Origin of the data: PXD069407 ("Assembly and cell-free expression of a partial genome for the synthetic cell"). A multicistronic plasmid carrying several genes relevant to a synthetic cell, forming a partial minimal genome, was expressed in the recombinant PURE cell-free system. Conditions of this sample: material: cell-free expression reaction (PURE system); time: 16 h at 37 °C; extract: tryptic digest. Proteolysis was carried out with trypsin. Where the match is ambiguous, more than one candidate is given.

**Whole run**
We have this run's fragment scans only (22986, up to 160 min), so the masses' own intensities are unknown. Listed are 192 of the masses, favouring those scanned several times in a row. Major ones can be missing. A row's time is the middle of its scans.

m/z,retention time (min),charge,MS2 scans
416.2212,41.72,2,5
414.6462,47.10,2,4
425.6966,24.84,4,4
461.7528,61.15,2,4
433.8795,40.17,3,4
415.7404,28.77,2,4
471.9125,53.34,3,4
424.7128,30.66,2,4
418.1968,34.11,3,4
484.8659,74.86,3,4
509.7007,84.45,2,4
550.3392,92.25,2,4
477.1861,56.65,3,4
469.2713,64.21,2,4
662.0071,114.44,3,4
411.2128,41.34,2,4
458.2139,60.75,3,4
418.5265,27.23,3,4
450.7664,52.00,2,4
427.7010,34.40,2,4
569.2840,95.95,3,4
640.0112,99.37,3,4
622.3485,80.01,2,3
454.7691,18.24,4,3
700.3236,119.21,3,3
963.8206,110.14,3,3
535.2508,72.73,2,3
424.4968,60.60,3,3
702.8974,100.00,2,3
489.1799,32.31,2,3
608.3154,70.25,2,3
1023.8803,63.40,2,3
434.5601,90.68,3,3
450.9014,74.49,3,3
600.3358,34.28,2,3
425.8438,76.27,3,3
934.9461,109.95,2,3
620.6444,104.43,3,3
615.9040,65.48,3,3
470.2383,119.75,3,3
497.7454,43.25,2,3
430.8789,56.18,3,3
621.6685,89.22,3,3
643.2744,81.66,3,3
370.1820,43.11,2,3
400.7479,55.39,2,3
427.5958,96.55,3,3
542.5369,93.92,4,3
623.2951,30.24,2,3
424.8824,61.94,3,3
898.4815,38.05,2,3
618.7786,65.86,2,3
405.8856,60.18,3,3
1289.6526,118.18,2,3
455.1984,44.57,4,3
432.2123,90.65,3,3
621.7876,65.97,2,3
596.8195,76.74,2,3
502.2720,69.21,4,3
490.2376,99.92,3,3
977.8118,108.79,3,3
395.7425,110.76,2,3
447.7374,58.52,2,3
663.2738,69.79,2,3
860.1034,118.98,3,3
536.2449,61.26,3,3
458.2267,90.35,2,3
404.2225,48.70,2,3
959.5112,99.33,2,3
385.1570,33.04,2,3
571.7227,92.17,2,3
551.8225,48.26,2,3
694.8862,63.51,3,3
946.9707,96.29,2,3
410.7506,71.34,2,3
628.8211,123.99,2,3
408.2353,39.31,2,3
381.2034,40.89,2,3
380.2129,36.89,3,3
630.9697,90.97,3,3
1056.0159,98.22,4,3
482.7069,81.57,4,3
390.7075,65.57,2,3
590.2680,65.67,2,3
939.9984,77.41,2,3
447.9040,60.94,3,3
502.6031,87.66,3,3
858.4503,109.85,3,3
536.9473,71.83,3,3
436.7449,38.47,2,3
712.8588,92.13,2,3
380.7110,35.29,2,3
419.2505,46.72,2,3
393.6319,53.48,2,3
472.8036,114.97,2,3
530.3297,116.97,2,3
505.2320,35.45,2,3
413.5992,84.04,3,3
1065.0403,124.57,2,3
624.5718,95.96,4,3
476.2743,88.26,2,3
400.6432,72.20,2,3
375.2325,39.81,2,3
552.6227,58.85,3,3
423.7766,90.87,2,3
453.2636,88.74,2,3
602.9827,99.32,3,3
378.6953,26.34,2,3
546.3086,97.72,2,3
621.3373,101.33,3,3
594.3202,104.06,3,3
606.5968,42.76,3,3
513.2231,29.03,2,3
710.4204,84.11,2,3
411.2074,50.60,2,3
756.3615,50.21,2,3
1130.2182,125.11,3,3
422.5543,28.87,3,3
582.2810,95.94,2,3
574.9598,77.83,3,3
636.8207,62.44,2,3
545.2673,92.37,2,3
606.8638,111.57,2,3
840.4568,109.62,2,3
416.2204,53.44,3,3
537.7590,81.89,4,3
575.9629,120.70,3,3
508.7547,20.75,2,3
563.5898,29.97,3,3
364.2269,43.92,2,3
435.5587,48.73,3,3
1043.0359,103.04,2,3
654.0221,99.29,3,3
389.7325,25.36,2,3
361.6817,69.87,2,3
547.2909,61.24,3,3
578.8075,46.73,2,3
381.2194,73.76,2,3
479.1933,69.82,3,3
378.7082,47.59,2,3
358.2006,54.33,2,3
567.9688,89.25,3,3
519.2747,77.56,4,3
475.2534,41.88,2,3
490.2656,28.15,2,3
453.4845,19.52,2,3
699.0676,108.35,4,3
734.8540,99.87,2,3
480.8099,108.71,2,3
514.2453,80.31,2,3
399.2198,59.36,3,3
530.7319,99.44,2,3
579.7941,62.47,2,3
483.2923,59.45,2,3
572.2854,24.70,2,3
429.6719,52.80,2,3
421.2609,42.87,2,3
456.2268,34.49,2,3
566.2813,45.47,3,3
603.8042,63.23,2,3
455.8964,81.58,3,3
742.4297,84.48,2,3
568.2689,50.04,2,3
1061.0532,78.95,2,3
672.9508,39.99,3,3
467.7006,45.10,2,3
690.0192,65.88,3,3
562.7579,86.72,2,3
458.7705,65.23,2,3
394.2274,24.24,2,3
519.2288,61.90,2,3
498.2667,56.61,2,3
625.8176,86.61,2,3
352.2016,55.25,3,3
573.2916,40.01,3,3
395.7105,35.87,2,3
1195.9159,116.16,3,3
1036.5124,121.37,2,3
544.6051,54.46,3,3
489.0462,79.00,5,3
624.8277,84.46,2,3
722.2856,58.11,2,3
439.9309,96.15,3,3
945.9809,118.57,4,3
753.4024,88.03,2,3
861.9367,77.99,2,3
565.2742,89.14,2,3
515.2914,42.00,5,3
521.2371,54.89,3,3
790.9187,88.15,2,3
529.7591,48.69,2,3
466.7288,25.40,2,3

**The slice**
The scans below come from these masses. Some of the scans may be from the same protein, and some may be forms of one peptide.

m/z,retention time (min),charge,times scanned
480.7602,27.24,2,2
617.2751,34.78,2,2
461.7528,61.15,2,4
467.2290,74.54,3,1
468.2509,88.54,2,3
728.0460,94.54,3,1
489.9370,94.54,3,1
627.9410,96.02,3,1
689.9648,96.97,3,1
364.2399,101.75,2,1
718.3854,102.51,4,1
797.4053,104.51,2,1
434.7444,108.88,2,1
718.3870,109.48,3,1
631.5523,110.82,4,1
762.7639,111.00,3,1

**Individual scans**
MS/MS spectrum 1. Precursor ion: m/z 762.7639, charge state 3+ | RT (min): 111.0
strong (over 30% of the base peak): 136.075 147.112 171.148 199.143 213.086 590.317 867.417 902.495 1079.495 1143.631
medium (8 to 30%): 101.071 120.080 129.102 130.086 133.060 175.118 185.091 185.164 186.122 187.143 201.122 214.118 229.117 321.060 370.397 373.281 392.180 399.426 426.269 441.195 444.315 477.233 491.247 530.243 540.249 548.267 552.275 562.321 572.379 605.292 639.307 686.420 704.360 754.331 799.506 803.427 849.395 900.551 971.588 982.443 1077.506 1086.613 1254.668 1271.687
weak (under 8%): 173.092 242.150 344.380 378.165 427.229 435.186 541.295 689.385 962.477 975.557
Peak labels: 171.148 is a2; 199.143 is b2; 1143.631 is b10; 147.112 is y1; 136.075 is imm Y; 902.495 is b8; 590.317 is b5; 900.551 is y8; 129.102 is y1-H2O; 214.118 is internal VN; 686.420 is y6; 803.427 is b7; 130.086 is y1-NH3; 799.506 is y7; 1271.687 is y12; 392.180 is internal YDL; 491.247 is internal VYDL; 1254.668 is y12-NH3; 971.588 is y9; 101.071 is imm Q; 477.233 is b4; 201.122 is internal DL-CO; 229.117 is internal DL; 444.315 is y4; 373.281 is y3; 186.122 is internal VN-CO; 1086.613 is y10; 426.269 is internal LVNV; 572.379 is y5; 187.143 is y3++; 562.321 is a5; 173.092 is internal AT; 689.385 is b6; 242.150 is internal IQ; 427.229 is internal LNQA; 378.165 is internal VYD
Putative IDs:
  VVYDLVNVIQGDATLNQALIK | 0.75
  another sequence or form | 0.25

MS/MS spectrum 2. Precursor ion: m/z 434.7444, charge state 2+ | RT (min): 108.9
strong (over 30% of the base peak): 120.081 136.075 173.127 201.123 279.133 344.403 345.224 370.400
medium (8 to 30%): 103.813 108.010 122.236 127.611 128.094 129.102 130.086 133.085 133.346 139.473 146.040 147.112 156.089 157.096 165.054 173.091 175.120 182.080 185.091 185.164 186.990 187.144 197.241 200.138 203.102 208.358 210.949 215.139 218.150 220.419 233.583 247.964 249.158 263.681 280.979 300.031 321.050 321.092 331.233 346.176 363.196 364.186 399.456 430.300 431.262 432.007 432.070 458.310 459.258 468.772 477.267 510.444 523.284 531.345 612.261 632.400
Peak labels: 136.075 is imm Y; 279.133 is y2; 346.176 is b3-H2O; 249.158 is a2; 182.080 is y1; 364.186 is b3; 459.258 is b4-H2O; 477.267 is b4
Putative IDs:
  YLSLLPY | 0.40
  another sequence or form | 0.60

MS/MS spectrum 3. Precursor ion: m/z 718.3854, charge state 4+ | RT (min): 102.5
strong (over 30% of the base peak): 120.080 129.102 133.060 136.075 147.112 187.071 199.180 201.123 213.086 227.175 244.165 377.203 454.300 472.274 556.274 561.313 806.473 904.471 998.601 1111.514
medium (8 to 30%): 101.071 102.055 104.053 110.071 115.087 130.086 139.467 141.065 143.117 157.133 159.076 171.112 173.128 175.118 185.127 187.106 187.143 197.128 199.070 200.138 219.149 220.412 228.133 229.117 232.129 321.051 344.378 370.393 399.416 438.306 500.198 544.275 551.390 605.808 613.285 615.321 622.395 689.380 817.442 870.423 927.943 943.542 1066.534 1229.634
Peak labels: 129.102 is y1-H2O; 136.075 is imm Y; 147.112 is y1; 904.471 is y8; 998.601 is b9; 472.274 is y4-H2O; 377.203 is y3; 1229.634 is y11; 102.055 is imm E; 615.321 is y11++; 130.086 is y1-NH3; 438.306 is internal IKPV; 101.071 is imm Q; 544.275 is b5-NH3; 817.442 is y7; 689.380 is y6
Putative IDs:
  YGLNIKPVILAADGSEPDLSQQALTEK | 0.90

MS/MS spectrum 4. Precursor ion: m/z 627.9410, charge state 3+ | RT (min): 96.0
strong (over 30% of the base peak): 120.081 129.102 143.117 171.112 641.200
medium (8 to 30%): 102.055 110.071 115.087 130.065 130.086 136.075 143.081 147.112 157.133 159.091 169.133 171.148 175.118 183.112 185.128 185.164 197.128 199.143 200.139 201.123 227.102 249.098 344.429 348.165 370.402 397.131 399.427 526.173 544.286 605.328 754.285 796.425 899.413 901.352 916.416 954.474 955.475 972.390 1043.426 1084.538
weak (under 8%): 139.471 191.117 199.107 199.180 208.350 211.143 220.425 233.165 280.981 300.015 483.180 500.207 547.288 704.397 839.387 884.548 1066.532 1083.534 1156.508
Peak labels: 120.081 is imm F; 641.200 is y4; 901.352 is y6; 115.087 is a2; 175.118 is y1; 972.390 is y7; 143.081 is b2; 754.285 is y5; 1043.426 is y8; 526.173 is y3; 397.131 is y2; 102.055 is imm E; 500.207 is b5; 1156.508 is y9; 839.387 is b8; 483.180 is b5-NH3
Putative IDs:
  AAENNPELAAFIDEC(cys)R | 0.90

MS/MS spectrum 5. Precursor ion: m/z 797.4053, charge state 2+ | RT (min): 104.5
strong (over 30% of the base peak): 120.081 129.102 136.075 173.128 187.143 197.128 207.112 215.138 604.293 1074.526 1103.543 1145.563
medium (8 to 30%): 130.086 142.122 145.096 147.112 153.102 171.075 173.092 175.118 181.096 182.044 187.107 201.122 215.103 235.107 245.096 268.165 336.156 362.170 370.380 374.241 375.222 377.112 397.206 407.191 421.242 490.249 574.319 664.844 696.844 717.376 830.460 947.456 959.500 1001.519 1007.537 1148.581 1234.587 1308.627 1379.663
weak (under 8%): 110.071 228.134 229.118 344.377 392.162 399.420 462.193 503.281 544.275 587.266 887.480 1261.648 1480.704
Peak labels: 197.128 is b2-H2O; 1145.563 is y10; 187.143 is a2; 136.075 is imm Y; 1074.526 is y9; 215.138 is b2; 129.102 is y1-H2O; 604.293 is y5; 207.112 is internal AY-CO; 147.112 is y1; 201.122 is internal DL-CO; 1308.627 is y11; 1379.663 is y12; 268.165 is b3-H2O; 959.500 is y8; 830.460 is y7; 717.376 is y6; 235.107 is internal AY; 490.249 is y4; 407.191 is internal TAYA; 130.086 is y1-NH3; 173.092 is internal TA; 375.222 is y3; 145.096 is internal TA-CO; 336.156 is internal TAY; 228.134 is internal LN; 1480.704 is y13; 229.118 is internal DL; 587.266 is y5-NH3
Putative IDs:
  ITAYADELLNDLDK | 0.99
Looks chimeric with: DVFMGVDELQVGMR, charge 2, m/z 798.38; its peaks: 175.118 is y1; 215.103 is b2; 362.170 is b3; 947.456 is y8; 1103.543 is y10; 1234.587 is y11

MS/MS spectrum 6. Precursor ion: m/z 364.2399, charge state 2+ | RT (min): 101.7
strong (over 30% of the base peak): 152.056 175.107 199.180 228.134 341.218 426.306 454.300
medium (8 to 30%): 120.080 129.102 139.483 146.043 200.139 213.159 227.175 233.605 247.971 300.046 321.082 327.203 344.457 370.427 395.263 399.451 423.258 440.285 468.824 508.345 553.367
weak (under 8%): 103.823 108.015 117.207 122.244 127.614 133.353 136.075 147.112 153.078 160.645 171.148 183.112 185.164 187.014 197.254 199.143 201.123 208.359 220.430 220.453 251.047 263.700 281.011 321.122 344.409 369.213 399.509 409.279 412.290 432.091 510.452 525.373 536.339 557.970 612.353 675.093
Peak labels: 175.107 is y2; 341.218 is b3; 454.300 is b4; 426.306 is a4; 199.180 is a2; 227.175 is b2; 440.285 is internal LNLV; 327.203 is internal NLV; 553.367 is b5; 525.373 is a5; 536.339 is b5-NH3
Putative IDs:
  LLNLVVG | 0.80
  another sequence or form | 0.20

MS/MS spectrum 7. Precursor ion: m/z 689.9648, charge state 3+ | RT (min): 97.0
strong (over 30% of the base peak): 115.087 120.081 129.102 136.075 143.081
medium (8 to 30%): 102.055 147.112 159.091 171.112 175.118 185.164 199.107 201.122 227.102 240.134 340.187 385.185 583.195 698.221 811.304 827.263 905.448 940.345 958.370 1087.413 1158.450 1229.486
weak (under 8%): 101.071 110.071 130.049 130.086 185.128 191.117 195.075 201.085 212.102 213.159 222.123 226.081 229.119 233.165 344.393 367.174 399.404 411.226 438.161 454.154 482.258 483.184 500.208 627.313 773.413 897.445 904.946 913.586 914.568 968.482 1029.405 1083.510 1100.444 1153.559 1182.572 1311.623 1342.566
Relative to scan 4, the neutral mass is about 186.07 Da heavier. Recurring here: scan 4's b2, b5 and y1. Shifted by that mass: scan 4's y2 to 583.195, y4 to 827.263, y5 to 940.345, y6 to 1087.413, y7 to 1158.450.
Peak labels: 120.081 is imm F; 115.087 is a2; 143.081 is b2; 827.263 is y4; 102.055 is imm E; 940.345 is y5; 175.118 is y1; 1087.413 is y6; 1158.450 is y7; 583.195 is y2; 1229.486 is y8; 340.187 is internal PEL; 500.208 is b5; 483.184 is b5-NH3; 482.258 is internal PELAA; 1342.566 is y9
Putative IDs:
  AAENNPELAAFIDEC(gsh)R | 0.90

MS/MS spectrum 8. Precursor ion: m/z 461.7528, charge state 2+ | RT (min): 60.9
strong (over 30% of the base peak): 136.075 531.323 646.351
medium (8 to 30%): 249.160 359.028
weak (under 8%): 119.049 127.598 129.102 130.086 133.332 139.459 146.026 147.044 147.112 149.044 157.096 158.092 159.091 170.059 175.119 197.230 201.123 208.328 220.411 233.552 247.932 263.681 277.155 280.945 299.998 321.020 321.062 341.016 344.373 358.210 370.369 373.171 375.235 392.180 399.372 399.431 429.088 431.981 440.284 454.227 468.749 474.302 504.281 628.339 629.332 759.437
Peak labels: 136.075 is imm Y; 646.351 is y6; 531.323 is y5; 249.160 is a2; 175.119 is y1; 375.235 is y3; 759.437 is y7; 129.102 is internal GV-CO; 201.123 is internal VT; 628.339 is y6-H2O; 358.210 is y3-NH3; 474.302 is y4; 629.332 is y6-NH3; 277.155 is b2; 158.092 is y1-NH3; 373.171 is internal DGVT; 392.180 is b3; 157.096 is internal GV
Putative IDs:
  YLDGVTVR | 0.99

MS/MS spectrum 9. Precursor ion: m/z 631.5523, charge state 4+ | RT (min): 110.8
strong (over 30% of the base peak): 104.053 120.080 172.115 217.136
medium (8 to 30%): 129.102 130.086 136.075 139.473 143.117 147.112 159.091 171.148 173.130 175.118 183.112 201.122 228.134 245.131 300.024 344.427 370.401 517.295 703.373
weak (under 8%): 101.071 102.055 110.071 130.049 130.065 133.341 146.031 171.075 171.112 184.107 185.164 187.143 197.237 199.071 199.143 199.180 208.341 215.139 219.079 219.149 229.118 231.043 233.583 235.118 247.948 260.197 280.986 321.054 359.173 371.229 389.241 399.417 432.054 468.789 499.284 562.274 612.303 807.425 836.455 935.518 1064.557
Peak labels: 217.136 is a2; 104.053 is imm M; 120.080 is imm F; 129.102 is y1-H2O; 147.112 is y1; 245.131 is b2; 159.091 is imm W; 130.086 is y1-NH3; 517.295 is y4; 703.373 is y5; 228.134 is internal LN; 110.071 is imm H; 101.071 is imm Q; 389.241 is y3; 187.143 is internal TL-CO; 359.173 is b3; 260.197 is y2; 235.118 is internal PH; 371.229 is y3-H2O; 215.139 is internal TL; 499.284 is y4-H2O; 102.055 is imm E
Putative IDs:
  MLNPFTPHIC(gsh)FTLWQELK | 0.35
  another sequence or form | 0.65

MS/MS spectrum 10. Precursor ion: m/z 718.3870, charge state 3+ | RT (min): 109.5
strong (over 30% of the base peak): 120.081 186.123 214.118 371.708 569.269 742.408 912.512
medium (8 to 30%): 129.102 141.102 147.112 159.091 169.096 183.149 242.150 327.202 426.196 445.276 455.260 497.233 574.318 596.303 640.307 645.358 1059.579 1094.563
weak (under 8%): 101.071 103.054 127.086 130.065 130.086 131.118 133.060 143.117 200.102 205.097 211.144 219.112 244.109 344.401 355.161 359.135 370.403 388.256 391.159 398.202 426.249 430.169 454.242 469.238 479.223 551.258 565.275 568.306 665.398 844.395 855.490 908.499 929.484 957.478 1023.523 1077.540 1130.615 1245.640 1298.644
Peak labels: 120.081 is imm F; 742.408 is y8; 186.123 is a2; 214.118 is b2; 371.708 is y8++; 912.512 is y10; 569.269 is internal PIGWD; 497.233 is internal PAEGAA; 169.096 is internal PA; 574.318 is y6; 445.276 is y5; 183.149 is internal PI-CO; 455.260 is b4; 147.112 is y1; 141.102 is internal PA-CO; 159.091 is imm W; 645.358 is y7; 1059.579 is y11; 129.102 is y1-H2O; 327.202 is b3; 426.196 is internal PAEGA; 1094.563 is b10; 242.150 is internal LQ; 640.307 is internal PIGWDA; 211.144 is internal PI; 855.490 is y9; 454.242 is internal PIGW; 1298.644 is b12; 205.097 is internal FG; 359.135 is internal GWD; 130.086 is y1-NH3; 1023.523 is b9; 355.161 is internal PAEG; 665.398 is b6; 1245.640 is y13; 1130.615 is y12; 388.256 is y4; 430.169 is internal GWDA; 101.071 is imm Q; 908.499 is b8; 200.102 is internal GAA; 219.112 is internal AF; 244.109 is internal GW; 1077.540 is b10-NH3; 391.159 is internal DAFG
Putative IDs:
  NVLQPIGWDAFGLPAEGAAVK | 0.99

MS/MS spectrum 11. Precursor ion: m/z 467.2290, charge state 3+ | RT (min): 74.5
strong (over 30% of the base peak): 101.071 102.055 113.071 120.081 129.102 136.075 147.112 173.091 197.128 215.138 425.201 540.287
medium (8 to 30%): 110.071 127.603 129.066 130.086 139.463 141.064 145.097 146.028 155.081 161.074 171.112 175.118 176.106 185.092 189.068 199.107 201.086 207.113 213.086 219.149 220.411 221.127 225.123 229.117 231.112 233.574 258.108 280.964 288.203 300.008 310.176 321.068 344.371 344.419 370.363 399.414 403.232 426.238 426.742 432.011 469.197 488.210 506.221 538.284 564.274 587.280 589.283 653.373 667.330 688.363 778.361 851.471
Peak labels: 120.081 is imm F; 129.102 is y1-H2O; 147.112 is y1; 101.071 is imm Q; 136.075 is imm Y; 425.201 is y3; 102.055 is imm E; 538.284 is y4; 130.086 is y1-NH3; 310.176 is y2; 667.330 is y5; 778.361 is y6-NH3; 506.221 is b5; 488.210 is b5-H2O; 231.112 is b2-H2O; 221.127 is a2; 258.108 is internal AEG; 587.280 is b6-H2O
Putative IDs:
  FTAEGVQEIDYK | 0.99

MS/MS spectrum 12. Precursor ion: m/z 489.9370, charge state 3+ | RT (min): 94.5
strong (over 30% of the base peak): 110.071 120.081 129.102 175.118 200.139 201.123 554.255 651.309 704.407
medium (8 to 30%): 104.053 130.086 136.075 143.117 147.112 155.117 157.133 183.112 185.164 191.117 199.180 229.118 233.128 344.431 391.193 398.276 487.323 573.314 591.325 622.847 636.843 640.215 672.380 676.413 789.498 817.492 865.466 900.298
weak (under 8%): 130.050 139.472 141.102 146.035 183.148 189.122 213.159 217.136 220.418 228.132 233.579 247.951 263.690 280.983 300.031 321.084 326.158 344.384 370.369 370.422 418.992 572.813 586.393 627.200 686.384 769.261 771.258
Peak labels: 651.309 is y5; 175.118 is y1; 554.255 is y4; 704.407 is b6; 591.325 is b5; 391.193 is y3; 676.413 is a6; 573.314 is b5-H2O; 817.492 is b7; 789.498 is a7; 136.075 is imm Y; 326.158 is y5++
Putative IDs:
  ARYLSLLPYTDR | 0.99

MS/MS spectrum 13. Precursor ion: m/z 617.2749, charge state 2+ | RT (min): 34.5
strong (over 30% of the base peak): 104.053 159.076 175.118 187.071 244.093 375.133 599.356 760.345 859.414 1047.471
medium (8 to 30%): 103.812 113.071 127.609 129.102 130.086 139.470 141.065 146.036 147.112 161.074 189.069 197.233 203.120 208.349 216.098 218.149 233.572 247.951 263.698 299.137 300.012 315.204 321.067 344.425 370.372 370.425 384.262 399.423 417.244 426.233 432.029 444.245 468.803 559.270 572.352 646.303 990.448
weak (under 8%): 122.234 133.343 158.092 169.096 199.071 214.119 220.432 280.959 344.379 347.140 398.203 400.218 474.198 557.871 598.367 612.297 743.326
Peak labels: 244.093 is b3; 159.076 is a2; 859.414 is y8; 187.071 is b2; 760.345 is y7; 375.133 is b4; 1047.471 is y10; 104.053 is imm M; 646.303 is y6; 315.204 is y3; 189.069 is internal GM; 161.074 is internal GM-CO; 147.112 is y1; 444.245 is y4; 426.233 is y4-H2O; 216.098 is a3; 990.448 is y9; 129.102 is y1-H2O; 218.149 is y2; 559.270 is y5; 130.086 is y1-NH3; 347.140 is a4; 743.326 is y7-NH3; 214.119 is internal VN; 169.096 is internal PA; 474.198 is b5
Putative IDs:
  DAGMVNSDEPAK | 0.99

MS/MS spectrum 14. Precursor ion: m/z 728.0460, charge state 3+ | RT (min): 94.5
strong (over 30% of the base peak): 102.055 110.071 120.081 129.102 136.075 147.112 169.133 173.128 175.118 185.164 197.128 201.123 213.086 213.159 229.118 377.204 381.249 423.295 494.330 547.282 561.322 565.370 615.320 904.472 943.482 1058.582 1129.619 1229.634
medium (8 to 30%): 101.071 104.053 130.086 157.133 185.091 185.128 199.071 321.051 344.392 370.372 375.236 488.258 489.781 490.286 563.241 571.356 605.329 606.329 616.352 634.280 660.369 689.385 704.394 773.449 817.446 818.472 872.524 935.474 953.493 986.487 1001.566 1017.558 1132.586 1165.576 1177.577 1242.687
Against scan 3, this peptide measures about 688.40 Da lighter. Recurring here: scan 3's y1, y3, y6, y7, y8, y11 and y11++.
Peak labels: 904.472 is y8; 377.204 is y3; 197.128 is b2; 129.102 is y1-H2O; 1229.634 is y11; 102.055 is imm E; 147.112 is y1; 494.330 is b5; 169.133 is a2; 561.322 is y5; 615.320 is y11++; 565.370 is b6; 423.295 is b4; 1017.558 is y9; 935.474 is b10-H2O; 817.446 is y7; 953.493 is b10; 490.286 is y4; 1132.586 is y10; 130.086 is y1-NH3; 101.071 is imm Q; 689.385 is y6; 1165.576 is b12
Putative IDs:
  PVILAADGSEPDLSQQALTEK | 0.99

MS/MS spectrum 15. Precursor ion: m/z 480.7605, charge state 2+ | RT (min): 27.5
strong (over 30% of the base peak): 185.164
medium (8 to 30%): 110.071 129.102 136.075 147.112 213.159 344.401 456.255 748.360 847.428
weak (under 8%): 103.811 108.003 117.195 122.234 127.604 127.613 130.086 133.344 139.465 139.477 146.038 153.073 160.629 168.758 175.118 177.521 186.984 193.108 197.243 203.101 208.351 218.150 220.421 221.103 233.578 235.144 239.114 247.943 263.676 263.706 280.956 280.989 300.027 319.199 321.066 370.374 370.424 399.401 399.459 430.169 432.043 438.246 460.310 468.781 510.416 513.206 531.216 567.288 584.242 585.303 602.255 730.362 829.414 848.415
Peak labels: 185.164 is a2; 748.360 is y6; 110.071 is imm H; 213.159 is b2; 147.112 is y1; 456.255 is y4; 136.075 is imm Y; 129.102 is y1-H2O; 847.428 is y7; 130.086 is y1-NH3; 585.303 is y5; 430.169 is internal YEH; 531.216 is internal YEHT; 438.246 is y4-H2O; 567.288 is y5-H2O; 239.114 is internal HT; 221.103 is internal HT-H2O; 218.150 is y2; 319.199 is y3; 829.414 is y7-H2O
Putative IDs:
  LVYEHTAK | 0.99

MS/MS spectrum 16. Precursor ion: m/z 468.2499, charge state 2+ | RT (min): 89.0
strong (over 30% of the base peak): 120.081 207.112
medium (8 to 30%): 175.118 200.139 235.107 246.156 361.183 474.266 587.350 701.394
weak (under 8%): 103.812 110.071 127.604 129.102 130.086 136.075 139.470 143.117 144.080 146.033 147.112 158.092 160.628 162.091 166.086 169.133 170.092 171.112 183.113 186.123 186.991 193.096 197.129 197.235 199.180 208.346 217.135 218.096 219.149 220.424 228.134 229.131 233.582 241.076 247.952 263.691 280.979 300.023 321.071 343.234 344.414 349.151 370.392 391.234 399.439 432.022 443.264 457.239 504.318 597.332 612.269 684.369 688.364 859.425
Peak labels: 207.112 is a2; 120.081 is imm F; 701.394 is y6; 474.266 is y4; 587.350 is y5; 200.139 is internal NL-CO; 235.107 is b2; 175.118 is y1; 684.369 is y6-NH3; 143.117 is internal AV-CO; 349.151 is b3; 228.134 is internal NL; 171.112 is internal AV; 158.092 is y1-NH3; 457.239 is y4-NH3
Putative IDs:
  SFNLEAVR | 0.95

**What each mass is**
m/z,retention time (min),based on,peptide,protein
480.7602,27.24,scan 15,LVYEHTAK,leuS
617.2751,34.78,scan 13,DAGMVNSDEPAK,leuS
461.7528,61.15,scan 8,YLDGVTVR,leuS
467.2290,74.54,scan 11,FTAEGVQEIDYK,rpsR
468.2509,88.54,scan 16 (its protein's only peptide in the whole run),SFNLEAVR,ccp (rests on one peptide)
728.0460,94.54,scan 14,PVILAADGSEPDLSQQALTEK,leuS
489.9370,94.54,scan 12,ARYLSLLPYTDR,rpsR
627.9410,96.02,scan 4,AAENNPELAAFIDEC(cys)R,leuS
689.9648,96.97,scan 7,AAENNPELAAFIDEC(gsh)R,leuS
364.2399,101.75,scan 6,LLNLVVG (uncertain),"leuS (or a close relative), if the peptide is right"
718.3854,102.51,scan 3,YGLNIKPVILAADGSEPDLSQQALTEK,leuS
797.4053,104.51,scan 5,ITAYADELLNDLDK,leuS
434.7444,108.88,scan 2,YLSLLPY (only a guess),"rpsR, if the peptide is right"
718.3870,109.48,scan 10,NVLQPIGWDAFGLPAEGAAVK,leuS
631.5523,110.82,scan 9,MLNPFTPHIC(gsh)FTLWQELK (only a guess),"leuS, if the peptide is right"
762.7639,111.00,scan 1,VVYDLVNVIQGDATLNQALIK (uncertain),-

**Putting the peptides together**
- Scans 3, 4, 5, 7, 8, 10, 13, 14 and 15: 8 peptides of Leucine--tRNA ligase (leuS, P07813, Escherichia coli). These scans cover residues 72-92, 195-208, 271-286, 352-378, 550-561, 676-683 and 838-845 of its 860 residues. Scans 6 and 9 may belong here too.
- Scans 11 and 12: 2 peptides of Small ribosomal subunit protein bS18 (rpsR, P0A7T9, Escherichia coli). These scans cover residues 13-24 and 62-73 of its 75 residues. Scan 2 may belong here too.